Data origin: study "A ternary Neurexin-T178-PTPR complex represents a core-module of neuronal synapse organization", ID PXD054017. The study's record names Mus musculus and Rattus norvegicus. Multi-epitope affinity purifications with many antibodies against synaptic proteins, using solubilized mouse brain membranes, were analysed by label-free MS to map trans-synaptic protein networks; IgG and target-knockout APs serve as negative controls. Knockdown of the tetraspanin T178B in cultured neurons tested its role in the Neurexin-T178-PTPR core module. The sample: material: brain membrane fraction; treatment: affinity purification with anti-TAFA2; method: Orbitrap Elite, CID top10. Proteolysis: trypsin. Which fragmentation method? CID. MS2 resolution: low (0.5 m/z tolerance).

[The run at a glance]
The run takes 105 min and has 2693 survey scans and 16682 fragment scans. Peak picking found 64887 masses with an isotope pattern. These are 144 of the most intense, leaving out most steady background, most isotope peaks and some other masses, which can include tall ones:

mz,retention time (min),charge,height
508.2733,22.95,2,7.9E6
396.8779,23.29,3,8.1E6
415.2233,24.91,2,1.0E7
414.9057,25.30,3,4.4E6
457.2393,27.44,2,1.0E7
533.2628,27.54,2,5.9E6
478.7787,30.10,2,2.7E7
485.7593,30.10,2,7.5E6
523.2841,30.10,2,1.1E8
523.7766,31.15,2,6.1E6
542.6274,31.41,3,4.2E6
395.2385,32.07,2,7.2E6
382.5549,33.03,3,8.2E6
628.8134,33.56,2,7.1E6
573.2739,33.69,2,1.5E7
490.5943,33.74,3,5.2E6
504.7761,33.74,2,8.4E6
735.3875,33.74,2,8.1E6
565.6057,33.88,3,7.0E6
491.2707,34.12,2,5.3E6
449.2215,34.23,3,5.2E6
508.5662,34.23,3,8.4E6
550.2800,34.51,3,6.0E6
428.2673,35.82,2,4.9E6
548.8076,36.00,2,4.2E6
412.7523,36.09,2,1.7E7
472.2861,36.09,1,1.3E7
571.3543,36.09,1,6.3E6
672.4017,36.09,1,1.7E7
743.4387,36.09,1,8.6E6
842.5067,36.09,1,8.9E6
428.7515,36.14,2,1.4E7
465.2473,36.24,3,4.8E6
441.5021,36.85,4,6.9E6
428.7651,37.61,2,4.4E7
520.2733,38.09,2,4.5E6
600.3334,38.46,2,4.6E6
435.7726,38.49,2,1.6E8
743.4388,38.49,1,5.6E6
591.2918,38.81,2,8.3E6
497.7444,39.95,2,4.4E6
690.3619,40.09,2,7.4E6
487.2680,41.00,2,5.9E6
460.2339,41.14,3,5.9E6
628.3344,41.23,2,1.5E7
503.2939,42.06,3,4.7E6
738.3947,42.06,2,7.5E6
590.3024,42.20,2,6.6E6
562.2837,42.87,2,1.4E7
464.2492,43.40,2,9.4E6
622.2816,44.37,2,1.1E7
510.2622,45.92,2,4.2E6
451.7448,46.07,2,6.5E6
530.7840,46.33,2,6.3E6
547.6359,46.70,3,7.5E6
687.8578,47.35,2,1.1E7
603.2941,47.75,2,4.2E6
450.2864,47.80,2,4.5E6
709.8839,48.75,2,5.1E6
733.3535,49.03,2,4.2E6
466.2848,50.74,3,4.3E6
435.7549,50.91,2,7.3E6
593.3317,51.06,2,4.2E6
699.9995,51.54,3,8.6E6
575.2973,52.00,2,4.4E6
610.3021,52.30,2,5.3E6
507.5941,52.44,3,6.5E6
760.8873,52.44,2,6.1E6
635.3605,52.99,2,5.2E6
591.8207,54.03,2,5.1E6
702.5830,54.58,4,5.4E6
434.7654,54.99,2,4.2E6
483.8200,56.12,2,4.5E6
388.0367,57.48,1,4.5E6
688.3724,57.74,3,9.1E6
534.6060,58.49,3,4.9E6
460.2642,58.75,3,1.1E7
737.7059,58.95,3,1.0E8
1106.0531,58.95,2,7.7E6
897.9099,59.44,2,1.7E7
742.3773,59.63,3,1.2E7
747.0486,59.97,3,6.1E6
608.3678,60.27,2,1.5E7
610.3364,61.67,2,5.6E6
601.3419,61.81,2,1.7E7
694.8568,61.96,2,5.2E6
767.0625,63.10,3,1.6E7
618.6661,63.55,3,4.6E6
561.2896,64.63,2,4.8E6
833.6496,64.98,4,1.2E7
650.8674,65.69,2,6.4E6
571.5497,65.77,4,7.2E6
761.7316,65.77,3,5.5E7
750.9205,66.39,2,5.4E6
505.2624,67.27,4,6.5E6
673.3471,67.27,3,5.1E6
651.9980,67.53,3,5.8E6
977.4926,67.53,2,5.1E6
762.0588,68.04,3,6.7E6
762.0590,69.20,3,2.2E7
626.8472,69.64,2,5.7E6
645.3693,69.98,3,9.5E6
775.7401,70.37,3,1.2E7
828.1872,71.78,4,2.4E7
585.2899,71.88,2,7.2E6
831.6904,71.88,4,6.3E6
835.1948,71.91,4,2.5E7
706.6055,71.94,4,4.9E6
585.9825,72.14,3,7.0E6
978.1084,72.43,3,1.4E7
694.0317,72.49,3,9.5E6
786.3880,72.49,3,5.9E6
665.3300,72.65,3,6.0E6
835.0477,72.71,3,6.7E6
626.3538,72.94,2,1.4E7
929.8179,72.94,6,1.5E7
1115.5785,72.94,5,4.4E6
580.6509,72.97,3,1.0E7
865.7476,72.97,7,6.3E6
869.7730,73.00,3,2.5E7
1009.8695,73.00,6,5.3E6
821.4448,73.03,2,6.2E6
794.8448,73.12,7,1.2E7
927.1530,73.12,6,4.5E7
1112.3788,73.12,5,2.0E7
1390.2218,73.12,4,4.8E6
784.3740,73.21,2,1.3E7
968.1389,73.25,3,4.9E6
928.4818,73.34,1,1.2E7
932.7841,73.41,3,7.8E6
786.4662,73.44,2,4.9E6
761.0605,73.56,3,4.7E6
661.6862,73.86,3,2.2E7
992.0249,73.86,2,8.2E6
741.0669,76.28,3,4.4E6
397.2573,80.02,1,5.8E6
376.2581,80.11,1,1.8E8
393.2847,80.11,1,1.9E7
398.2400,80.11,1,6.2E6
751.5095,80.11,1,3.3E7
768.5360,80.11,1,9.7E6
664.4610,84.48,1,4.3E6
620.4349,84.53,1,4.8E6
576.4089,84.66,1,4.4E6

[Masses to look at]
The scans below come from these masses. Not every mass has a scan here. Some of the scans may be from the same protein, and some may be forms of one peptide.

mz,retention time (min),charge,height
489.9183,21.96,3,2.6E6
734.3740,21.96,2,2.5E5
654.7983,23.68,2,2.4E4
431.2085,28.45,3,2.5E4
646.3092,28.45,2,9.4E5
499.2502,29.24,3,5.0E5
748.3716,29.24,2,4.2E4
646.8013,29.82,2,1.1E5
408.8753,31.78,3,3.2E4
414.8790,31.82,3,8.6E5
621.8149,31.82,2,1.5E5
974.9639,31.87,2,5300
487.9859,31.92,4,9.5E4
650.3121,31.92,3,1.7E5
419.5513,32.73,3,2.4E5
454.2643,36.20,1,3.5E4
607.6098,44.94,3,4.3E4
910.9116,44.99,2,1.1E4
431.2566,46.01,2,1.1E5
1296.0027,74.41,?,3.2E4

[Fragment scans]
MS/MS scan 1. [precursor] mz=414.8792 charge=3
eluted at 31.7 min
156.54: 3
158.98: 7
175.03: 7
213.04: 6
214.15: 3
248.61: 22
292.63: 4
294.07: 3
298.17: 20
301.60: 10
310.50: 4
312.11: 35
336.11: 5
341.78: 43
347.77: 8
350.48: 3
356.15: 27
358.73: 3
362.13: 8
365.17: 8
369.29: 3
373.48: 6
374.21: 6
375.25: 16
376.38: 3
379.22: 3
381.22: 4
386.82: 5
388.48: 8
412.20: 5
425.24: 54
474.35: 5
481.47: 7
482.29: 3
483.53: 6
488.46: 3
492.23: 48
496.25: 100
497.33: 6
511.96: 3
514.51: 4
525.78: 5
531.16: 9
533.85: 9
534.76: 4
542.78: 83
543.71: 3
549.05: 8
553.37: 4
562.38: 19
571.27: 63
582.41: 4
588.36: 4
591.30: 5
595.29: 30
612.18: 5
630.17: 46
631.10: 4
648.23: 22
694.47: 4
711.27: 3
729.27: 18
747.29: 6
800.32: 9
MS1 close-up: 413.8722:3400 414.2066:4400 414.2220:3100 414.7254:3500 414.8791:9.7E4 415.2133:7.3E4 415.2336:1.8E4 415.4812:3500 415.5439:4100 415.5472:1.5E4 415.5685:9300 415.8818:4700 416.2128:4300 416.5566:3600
Peptide: TGTC[Carbamidomethyl]EVVALHR
Assignment confidence: high
Alternative assignments: none close
From: Chemokine-like protein TAFA-2 (Tafa2, Q7TPG7)
Fragment ions: 158.98: b2, 175.03: y1, 248.61: y4²⁺, 298.17: y5²⁺, 312.11: y2, 347.77: y6²⁺, 412.20: y7²⁺, 425.24: y3, 492.23: y8²⁺, 496.25: y4, 497.33: y4 13C, 531.16: b5-H2O, 533.85: y9-H2O²⁺, 542.78: y9²⁺, 549.05: b5, 562.38: y10-H2O²⁺, 571.27: y10²⁺, 595.29: y5, 630.17: b6-H2O, 631.10: b6-H2O 13C, 648.23: b6, 694.47: y6, 729.27: b7-H2O, 747.29: b7, 800.32: b8-H2O

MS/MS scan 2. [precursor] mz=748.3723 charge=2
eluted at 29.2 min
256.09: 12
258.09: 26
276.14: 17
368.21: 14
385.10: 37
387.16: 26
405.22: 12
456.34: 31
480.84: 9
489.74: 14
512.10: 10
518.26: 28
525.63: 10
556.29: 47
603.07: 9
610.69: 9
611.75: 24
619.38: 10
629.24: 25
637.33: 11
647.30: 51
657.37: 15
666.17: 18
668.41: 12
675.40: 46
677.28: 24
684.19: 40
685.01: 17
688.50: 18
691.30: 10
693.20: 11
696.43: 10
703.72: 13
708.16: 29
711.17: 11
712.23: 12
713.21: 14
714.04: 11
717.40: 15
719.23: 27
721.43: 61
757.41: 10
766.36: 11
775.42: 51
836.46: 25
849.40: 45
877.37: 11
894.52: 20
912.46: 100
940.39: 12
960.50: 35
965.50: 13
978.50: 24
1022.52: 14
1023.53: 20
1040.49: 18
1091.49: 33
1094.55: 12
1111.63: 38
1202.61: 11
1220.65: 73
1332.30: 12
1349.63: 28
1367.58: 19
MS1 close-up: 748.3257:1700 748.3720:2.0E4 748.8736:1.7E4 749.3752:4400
Peptide: [Formyl]-NLEAQHKELEEK
Assignment confidence: fairly high
Alternative assignments: none close
From: Septin-7 (Septin7, O55131)
Fragment ions: 256.09: b2, 276.14: y2, 368.21: b3-NH3, 385.10: b3, 387.16: y3-H2O, 405.22: y3, 456.34: b4, 489.74: b8²⁺, 518.26: y4, 556.29: y9²⁺ or a5, 647.30: y5, 675.40: b11²⁺, 677.28: y11²⁺, 721.43: b6, 757.41: y6-H2O, 775.42: y6, 849.40: b7, 912.46: y7, 960.50: b8-H2O, 978.50: b8, 1022.52: y8-H2O, 1023.53: y8-NH3, 1040.49: y8, 1091.49: b9, 1094.55: y9-NH3, 1111.63: y9, 1202.61: b10-H2O, 1220.65: b10, 1349.63: b11

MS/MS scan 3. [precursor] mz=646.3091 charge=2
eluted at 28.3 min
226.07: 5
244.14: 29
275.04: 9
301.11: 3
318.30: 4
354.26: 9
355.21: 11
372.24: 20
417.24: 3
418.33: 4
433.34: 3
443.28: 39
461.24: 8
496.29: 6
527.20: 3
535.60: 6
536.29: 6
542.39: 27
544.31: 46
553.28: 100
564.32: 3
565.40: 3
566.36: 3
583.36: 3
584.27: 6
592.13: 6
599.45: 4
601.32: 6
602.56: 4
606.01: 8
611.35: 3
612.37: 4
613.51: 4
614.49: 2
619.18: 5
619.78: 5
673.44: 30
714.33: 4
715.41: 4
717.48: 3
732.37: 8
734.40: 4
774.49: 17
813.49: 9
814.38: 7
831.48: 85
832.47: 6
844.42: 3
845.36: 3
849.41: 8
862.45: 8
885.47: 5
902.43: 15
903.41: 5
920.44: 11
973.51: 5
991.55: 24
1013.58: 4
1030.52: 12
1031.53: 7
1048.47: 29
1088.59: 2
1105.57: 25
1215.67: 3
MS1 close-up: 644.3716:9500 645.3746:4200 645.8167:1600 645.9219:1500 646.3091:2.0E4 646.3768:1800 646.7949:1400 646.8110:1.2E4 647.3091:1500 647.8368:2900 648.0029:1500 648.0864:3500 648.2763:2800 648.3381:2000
Peptide: SVNC[Carbamidomethyl]GTMVAQPK
Assignment confidence: high
Alternative assignments: none close
From: Septin (Septin7, E9Q1G8)
Fragment ions: 244.14: y2, 301.11: b3, 354.26: y3-H2O, 355.21: y3-NH3, 372.24: y3, 443.28: y4, 461.24: b4, 496.29: y9²⁺, 542.39: y5, 544.31: y10-H2O²⁺, 553.28: y10²⁺, 601.32: b6-H2O, 619.18: b6, 673.44: y6, 732.37: b7-H2O, 774.49: y7, 813.49: y8-H2O, 831.48: y8, 849.41: b8, 902.43: b9-H2O, 920.44: b9, 973.51: y9-H2O, 991.55: y9, 1030.52: b10-H2O, 1048.47: b10, 1088.59: y10-NH3, 1105.57: y10

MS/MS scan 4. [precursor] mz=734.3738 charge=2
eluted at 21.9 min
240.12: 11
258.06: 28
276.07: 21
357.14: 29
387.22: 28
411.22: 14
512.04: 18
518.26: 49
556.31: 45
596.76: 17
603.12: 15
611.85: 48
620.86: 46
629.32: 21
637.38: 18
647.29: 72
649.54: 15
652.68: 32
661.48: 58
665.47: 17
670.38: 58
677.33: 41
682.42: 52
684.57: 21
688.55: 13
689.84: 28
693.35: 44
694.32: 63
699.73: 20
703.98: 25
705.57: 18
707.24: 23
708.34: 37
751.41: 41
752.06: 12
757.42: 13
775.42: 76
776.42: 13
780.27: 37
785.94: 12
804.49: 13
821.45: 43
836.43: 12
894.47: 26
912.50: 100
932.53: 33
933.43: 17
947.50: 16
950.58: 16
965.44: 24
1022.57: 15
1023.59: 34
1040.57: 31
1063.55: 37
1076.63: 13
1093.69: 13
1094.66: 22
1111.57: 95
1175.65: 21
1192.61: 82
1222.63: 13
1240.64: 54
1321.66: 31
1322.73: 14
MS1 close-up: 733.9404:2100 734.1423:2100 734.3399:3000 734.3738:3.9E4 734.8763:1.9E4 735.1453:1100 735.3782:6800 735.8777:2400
Compared with scan 2, this peptide measures about 28.00 Da lighter. The peaks in common include scan 2's y2, y4, y5, y6, y7, y8, y9 and y11²⁺. Shifted by that mass: that scan's b3 to 357.14, b6 to 693.35, b7 to 821.45, b8 to 950.58, b9 to 1063.55.
Peptide: NLEAQHKELEEK
Assignment confidence: high
Alternative assignments: none close
From: Septin-7 (Septin7, O55131)
Fragment ions: 258.06: y2-H2O, 276.07: y2, 357.14: b3, 387.22: y3-H2O, 411.22: b4-NH3, 518.26: y4, 556.31: b5, 620.86: y10²⁺, 629.32: y5-H2O, 647.29: y5, 661.48: b11²⁺, 677.33: y11²⁺, 693.35: b6, 757.42: y6-H2O, 775.42: y6, 776.42: y6 13C, 804.49: b7-NH3, 821.45: b7, 894.47: y7-H2O, 912.50: y7, 950.58: b8, 1022.57: y8-H2O, 1040.57: y8, 1063.55: b9, 1111.57: y9, 1175.65: b10-NH3, 1192.61: b10, 1222.63: y10-H2O, 1240.64: y10, 1321.66: b11, 1322.73: b11 13C

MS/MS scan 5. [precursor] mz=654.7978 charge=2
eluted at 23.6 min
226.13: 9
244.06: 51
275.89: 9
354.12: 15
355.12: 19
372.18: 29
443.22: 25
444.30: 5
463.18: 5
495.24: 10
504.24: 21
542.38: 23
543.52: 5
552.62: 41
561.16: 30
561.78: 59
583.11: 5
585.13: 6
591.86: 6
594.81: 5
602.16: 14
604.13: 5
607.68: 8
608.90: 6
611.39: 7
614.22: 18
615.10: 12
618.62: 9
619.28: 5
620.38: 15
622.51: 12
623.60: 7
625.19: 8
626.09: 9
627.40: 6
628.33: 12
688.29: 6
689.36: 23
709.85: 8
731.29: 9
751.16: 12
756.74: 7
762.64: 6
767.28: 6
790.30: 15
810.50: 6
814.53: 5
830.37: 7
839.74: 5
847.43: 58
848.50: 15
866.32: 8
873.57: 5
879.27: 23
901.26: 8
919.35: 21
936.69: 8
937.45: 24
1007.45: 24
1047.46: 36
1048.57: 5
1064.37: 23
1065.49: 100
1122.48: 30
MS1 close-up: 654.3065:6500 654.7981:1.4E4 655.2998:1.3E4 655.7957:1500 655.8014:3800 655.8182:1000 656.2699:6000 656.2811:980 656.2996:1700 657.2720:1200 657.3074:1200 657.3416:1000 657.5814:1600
Against scan 3, the neutral mass is about 16.98 Da heavier. The peaks in common include scan 3's y2, y3, y4 and y5. Moved by the same mass, divided by the ion's charge: that scan's b8 to 866.32, b9 to 937.45, b10 to 1065.49, y10 to 1122.48, y10²⁺ to 561.78.
Peptide: SVN[Deamidated]C[Carbamidomethyl]GTM[Oxidation]VAQPK
Assignment confidence: high
Alternative assignments: none close
From: Septin (Septin7, E9Q1G8)
Fragment ions: 226.13: y2-H2O, 244.06: y2, 354.12: y3-H2O, 355.12: y3-NH3, 372.18: y3, 443.22: y4, 504.24: y9²⁺, 542.38: y5, 543.52: y5 13C, 561.78: y10²⁺, 602.16: b6-H2O, 611.39: y11²⁺, 620.38: b6, 689.36: y6, 767.28: b7, 790.30: y7, 830.37: y8-NH3, 847.43: y8, 848.50: y8 13C, 866.32: b8, 919.35: b9-H2O, 937.45: b9, 1007.45: y9, 1047.46: b10-H2O, 1048.57: b10-H2O 13C, 1065.49: b10, 1122.48: y10

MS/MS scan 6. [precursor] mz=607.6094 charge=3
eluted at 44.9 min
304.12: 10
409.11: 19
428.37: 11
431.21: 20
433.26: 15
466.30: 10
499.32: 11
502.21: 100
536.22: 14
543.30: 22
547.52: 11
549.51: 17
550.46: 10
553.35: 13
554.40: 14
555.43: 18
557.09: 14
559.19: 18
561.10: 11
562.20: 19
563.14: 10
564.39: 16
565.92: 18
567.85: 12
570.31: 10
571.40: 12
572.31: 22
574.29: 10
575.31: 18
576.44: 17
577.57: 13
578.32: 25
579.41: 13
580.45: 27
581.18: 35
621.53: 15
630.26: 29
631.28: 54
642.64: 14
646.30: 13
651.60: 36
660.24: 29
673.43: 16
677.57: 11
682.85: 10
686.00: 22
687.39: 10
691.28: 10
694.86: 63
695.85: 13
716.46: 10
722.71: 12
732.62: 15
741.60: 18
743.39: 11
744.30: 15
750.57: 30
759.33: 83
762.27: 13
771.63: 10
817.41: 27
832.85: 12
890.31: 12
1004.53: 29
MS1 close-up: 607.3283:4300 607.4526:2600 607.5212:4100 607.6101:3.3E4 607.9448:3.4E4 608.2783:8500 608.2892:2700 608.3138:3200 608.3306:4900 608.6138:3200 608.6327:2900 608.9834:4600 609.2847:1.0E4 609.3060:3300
Peptide: [Formyl]-QFEEEKANWEAQQR
Assignment confidence: fairly high
Alternative assignments: none close
From: Septin-7 (Septin7, O55131)
Fragment ions: 304.12: b2, 431.21: y3, 466.30: y7²⁺, 502.21: y4, 562.20: b4, 565.92: y9²⁺, 630.26: y10²⁺, 631.28: y5, 660.24: b10²⁺, 691.28: b5, 694.86: y11²⁺, 759.33: y12²⁺, 817.41: y6, 832.85: y13²⁺, 890.31: b7

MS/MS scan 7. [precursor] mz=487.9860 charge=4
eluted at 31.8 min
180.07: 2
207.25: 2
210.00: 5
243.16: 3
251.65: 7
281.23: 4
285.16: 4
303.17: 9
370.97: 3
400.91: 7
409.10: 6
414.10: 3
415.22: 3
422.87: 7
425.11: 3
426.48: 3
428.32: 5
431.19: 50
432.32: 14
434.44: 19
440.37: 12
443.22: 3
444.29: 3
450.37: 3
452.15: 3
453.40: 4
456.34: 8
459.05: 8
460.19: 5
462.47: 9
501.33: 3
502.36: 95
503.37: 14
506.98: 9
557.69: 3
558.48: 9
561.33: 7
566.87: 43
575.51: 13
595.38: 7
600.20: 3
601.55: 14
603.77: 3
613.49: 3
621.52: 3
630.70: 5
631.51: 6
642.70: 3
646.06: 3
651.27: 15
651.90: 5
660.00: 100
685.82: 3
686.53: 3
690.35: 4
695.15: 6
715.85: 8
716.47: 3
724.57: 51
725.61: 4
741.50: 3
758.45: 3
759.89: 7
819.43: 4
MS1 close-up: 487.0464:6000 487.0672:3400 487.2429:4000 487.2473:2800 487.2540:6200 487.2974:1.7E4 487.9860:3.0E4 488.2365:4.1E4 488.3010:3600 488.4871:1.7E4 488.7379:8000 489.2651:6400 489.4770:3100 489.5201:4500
Relative to scan 6, this peptide measures about 128.11 Da heavier. The peaks in common include that scan's y3 and y4. Shifted by that mass, divided by the ion's charge: scan 6's b4 to 690.35 (b5 here), b5 to 819.43 (b6 here), b10²⁺ to 724.57 (b11²⁺ here).
Peptide: RQFEEEKANWEAQQR
Assignment confidence: high
Alternative assignments: none close
From: Septin-7 (Septin7, O55131)
Fragment ions: 303.17: y2, 431.19: y3, 440.37: b10³⁺, 502.36: y4, 503.37: y4 13C, 506.98: b12³⁺ or y12³⁺, 561.33: b4, 566.87: b9²⁺, 651.27: b10-H2O²⁺ or b10-NH3²⁺, 660.00: b10²⁺, 690.35: b5, 724.57: b11²⁺, 819.43: b6

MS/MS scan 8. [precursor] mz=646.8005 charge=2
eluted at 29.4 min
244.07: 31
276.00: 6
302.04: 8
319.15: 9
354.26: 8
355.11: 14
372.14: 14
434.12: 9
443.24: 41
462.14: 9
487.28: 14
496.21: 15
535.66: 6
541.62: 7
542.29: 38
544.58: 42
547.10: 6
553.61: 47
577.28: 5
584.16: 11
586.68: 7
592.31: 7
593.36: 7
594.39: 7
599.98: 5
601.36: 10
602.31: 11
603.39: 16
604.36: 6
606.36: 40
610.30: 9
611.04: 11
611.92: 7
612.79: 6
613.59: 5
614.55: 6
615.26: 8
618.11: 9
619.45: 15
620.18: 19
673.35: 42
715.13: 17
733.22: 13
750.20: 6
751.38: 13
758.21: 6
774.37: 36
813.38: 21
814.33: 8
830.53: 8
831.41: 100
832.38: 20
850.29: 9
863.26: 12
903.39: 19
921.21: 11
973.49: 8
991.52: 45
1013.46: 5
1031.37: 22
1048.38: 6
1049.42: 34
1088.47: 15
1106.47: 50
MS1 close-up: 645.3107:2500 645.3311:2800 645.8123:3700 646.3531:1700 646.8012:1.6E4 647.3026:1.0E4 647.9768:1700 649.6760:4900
Relative to scan 3, the neutral mass is about 0.98 Da heavier. Shared peaks include scan 3's y4, y5, y6, y7, y8, y9, y9²⁺ and y10²⁺.
Peptide: SVN[Deamidated]C[Carbamidomethyl]GTMVAQPK
Assignment confidence: high
Alternative assignments: none close
From: Septin (Septin7, E9Q1G8)
Fragment ions: 244.07: y2, 302.04: b3, 354.26: y3-H2O, 355.11: y3-NH3, 372.14: y3, 434.12: a4, 443.24: y4, 462.14: b4, 496.21: y9²⁺, 542.29: y5, 553.61: y10²⁺, 592.31: a6, 603.39: y11²⁺, 620.18: b6, 673.35: y6, 733.22: b7-H2O, 751.38: b7, 774.37: y7, 813.38: y8-H2O, 814.33: y8-H2O 13C, 831.41: y8, 832.38: y8 13C, 850.29: b8, 903.39: b9-H2O, 921.21: b9, 973.49: y9-H2O, 991.52: y9, 1031.37: b10-H2O, 1049.42: b10, 1088.47: y10-H2O, 1106.47: y10

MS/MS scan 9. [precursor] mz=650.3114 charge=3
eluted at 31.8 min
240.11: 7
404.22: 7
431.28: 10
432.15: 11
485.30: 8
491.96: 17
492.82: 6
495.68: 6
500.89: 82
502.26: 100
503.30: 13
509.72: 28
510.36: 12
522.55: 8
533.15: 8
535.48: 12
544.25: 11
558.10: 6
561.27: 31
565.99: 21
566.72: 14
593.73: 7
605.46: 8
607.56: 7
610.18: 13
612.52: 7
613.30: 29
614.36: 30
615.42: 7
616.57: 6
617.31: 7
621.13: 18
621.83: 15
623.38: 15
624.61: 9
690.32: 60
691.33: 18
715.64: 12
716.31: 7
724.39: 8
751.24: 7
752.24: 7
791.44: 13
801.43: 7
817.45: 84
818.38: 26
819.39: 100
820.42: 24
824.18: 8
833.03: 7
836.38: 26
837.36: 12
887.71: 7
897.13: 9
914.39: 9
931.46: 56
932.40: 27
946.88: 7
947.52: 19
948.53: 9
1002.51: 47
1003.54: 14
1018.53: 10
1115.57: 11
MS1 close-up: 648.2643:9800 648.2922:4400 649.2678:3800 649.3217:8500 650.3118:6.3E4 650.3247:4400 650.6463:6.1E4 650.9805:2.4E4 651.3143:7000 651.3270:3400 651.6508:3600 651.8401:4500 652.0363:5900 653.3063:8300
The same neutral mass as scan 7, at another charge and at about the same time. The peaks in common include scan 7's b4, b5, b6, b9²⁺, b11²⁺, y3 and y4.
Peptide: RQFEEEKANWEAQQR
Assignment confidence: high
Alternative assignments: none close
From: Septin-7 (Septin7, O55131)
Fragment ions: 404.22: a3, 431.28: y3, 432.15: b3, 485.30: y4-NH3, 502.26: y4, 503.30: y4 13C, 509.72: b8²⁺, 544.25: b4-NH3, 561.27: b4, 565.99: y9²⁺, 566.72: b9²⁺, 613.30: y5-H2O, 614.36: y5-NH3, 615.42: y5-NH3 13C, 690.32: b5, 691.33: b5 13C, 724.39: b11²⁺, 791.44: a6, 801.43: b6-H2O, 817.45: y6, 818.38: y6 13C, 819.39: b6, 820.42: b6 13C, 824.18: b13²⁺ or y13-H2O²⁺, 833.03: y13²⁺, 897.13: y14²⁺, 914.39: y7-NH3, 931.46: y7, 932.40: y7 13C, 947.52: b7, 948.53: b7 13C, 1002.51: y8, 1003.54: y8 13C, 1018.53: b8, 1115.57: b9-NH3

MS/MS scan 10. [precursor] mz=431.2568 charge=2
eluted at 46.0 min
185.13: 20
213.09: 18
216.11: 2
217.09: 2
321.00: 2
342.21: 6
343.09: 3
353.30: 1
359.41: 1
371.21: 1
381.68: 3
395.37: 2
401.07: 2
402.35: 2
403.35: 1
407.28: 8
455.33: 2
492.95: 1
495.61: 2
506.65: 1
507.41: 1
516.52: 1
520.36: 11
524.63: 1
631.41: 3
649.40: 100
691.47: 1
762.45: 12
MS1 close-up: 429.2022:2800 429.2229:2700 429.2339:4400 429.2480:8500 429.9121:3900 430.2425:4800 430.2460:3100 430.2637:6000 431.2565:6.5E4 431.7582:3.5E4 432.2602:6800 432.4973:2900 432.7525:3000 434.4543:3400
Peptide: VLELYPK
Assignment confidence: fairly high
Alternative assignments: none close
From: Anti-Muellerian hormone type-2 receptor (Amhr2, Q8K592) (or a close relative)
Fragment ions: 185.13: a2, 213.09: b2, 342.21: b3, 381.68: y6²⁺, 407.28: y3, 455.33: b4, 520.36: y4, 631.41: y5-H2O, 649.40: y5, 762.45: y6

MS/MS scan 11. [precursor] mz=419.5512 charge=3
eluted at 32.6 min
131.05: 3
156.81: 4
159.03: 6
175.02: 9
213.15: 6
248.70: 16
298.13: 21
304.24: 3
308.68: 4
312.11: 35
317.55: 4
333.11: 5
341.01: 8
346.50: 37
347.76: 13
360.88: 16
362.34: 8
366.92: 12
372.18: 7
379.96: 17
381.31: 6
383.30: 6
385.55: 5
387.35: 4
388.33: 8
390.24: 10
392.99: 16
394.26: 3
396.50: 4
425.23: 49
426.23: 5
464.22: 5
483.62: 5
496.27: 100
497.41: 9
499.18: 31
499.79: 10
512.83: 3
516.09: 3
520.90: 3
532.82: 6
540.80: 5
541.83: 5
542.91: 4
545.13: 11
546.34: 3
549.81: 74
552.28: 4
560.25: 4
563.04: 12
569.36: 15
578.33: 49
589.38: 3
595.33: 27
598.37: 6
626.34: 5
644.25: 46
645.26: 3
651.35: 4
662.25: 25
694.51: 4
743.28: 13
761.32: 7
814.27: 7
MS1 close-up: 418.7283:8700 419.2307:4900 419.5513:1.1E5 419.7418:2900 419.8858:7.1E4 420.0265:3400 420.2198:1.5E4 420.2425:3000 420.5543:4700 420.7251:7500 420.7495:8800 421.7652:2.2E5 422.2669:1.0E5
Compared with scan 1, the neutral mass is about 14.02 Da heavier. Shared peaks include scan 1's y2, y3, y4, y4²⁺, y5, y5²⁺, y6 and y6²⁺. Shifted by that mass, divided by the ion's charge: scan 1's b5 to 563.04, b6 to 662.25, b7 to 761.32, y8²⁺ to 499.18, y9²⁺ to 549.81.
Peptide: TGTC[Propionamide]EVVALHR
Assignment confidence: medium
Alternative assignments: none close
From: Chemokine-like protein TAFA-2 (Tafa2, Q7TPG7), if the peptide is right
Fragment ions: 131.05: a2, 159.03: b2, 175.02: y1, 248.70: y4²⁺, 298.13: y5²⁺, 312.11: y2, 347.76: y6²⁺, 366.92: y9³⁺, 425.23: y3, 426.23: y3 13C, 496.27: y4, 497.41: y4 13C, 499.18: y8²⁺, 545.13: b5-H2O, 549.81: y9²⁺, 563.04: b5, 569.36: y10-H2O²⁺, 578.33: y10²⁺, 595.33: y5, 644.25: b6-H2O, 645.26: b6-H2O 13C, 662.25: b6, 694.51: y6, 743.28: b7-H2O, 761.32: b7

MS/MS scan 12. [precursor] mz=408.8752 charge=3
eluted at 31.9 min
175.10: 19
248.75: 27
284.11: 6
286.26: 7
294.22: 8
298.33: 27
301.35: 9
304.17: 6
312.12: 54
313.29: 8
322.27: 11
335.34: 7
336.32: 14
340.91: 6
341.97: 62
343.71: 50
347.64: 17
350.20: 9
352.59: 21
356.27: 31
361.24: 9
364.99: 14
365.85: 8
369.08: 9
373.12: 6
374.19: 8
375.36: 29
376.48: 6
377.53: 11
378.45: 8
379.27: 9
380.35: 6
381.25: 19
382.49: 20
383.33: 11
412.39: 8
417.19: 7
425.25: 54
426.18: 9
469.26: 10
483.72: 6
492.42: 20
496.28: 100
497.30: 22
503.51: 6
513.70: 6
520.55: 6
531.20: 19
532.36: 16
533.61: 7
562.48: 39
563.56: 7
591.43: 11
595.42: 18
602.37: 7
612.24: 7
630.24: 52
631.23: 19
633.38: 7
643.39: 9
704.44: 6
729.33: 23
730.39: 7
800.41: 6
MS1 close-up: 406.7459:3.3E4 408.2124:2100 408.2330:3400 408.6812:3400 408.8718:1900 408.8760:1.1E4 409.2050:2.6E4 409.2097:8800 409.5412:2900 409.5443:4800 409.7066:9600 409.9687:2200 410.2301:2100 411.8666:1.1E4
Relative to scan 1, the neutral mass is about 18.01 Da lighter. Recurring here: that scan's y3, y4, y4²⁺, y5, y5²⁺, y6²⁺, y7²⁺ and y8²⁺. Shifted by that mass, divided by the ion's charge: that scan's b5 to 531.20, b6 to 630.24, b7 to 729.33, y10²⁺ to 562.48.
Peptide: TGT[Dehydrated]C[Carbamidomethyl]EVVALHR
Assignment confidence: medium
Alternative assignments: TGTC[Carbamidomethyl]E[Dehydrated]VVALHR (very low)
The site of the modification is ambiguous.
From: Chemokine-like protein TAFA-2 (Tafa2, Q7TPG7)
Fragment ions, taking the likeliest candidate: 175.10: y1, 248.75: y4²⁺, 294.22: y2-H2O, 298.33: y5²⁺, 312.12: y2, 347.64: y6²⁺, 356.27: b7-H2O²⁺ or y9³⁺, 412.39: y7²⁺, 425.25: y3, 426.18: y3 13C, 492.42: y8²⁺, 496.28: y4, 497.30: y4 13C, 531.20: b5, 562.48: y10²⁺, 595.42: y5, 612.24: b6-H2O, 630.24: b6, 631.23: b6 13C, 729.33: b7, 730.39: b7 13C, 800.41: b8

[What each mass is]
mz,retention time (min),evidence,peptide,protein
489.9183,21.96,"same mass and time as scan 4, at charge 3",NLEAQHKELEEK,Septin7
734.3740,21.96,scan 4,NLEAQHKELEEK,Septin7
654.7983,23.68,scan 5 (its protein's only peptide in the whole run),SVN[Deamidated]C[Carbamidomethyl]GTM[Oxidation]VAQPK,Septin7 (rests on one peptide)
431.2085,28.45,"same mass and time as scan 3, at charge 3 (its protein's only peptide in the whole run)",SVNC[Carbamidomethyl]GTMVAQPK,Septin7 (rests on one peptide)
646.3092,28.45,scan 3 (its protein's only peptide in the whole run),SVNC[Carbamidomethyl]GTMVAQPK,Septin7 (rests on one peptide)
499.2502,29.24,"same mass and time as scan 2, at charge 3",[Formyl]-NLEAQHKELEEK,Septin7
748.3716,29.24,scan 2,[Formyl]-NLEAQHKELEEK,Septin7
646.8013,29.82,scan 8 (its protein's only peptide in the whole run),SVN[Deamidated]C[Carbamidomethyl]GTMVAQPK,Septin7 (rests on one peptide)
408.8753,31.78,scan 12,TGT[Dehydrated]C[Carbamidomethyl]EVVALHR (site uncertain),Tafa2
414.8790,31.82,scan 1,TGTC[Carbamidomethyl]EVVALHR,Tafa2
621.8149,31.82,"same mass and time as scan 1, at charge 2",TGTC[Carbamidomethyl]EVVALHR,Tafa2
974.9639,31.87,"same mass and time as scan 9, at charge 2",RQFEEEKANWEAQQR,Septin7
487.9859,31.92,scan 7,RQFEEEKANWEAQQR,Septin7
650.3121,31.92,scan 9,RQFEEEKANWEAQQR,Septin7
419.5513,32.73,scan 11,TGTC[Propionamide]EVVALHR (uncertain),"Tafa2, if the peptide is right"
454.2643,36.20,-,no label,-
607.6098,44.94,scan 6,[Formyl]-QFEEEKANWEAQQR,Septin7
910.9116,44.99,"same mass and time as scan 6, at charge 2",[Formyl]-QFEEEKANWEAQQR,Septin7
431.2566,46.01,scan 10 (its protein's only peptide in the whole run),VLELYPK,Amhr2 (or a close relative) (rests on one peptide)
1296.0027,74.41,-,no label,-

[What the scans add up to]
- Scans 2, 4, 6, 7 and 9: 3 peptides of Septin-7 (Septin7, O55131). These scans cover residues 388-399 and 401-415 of its 436 residues.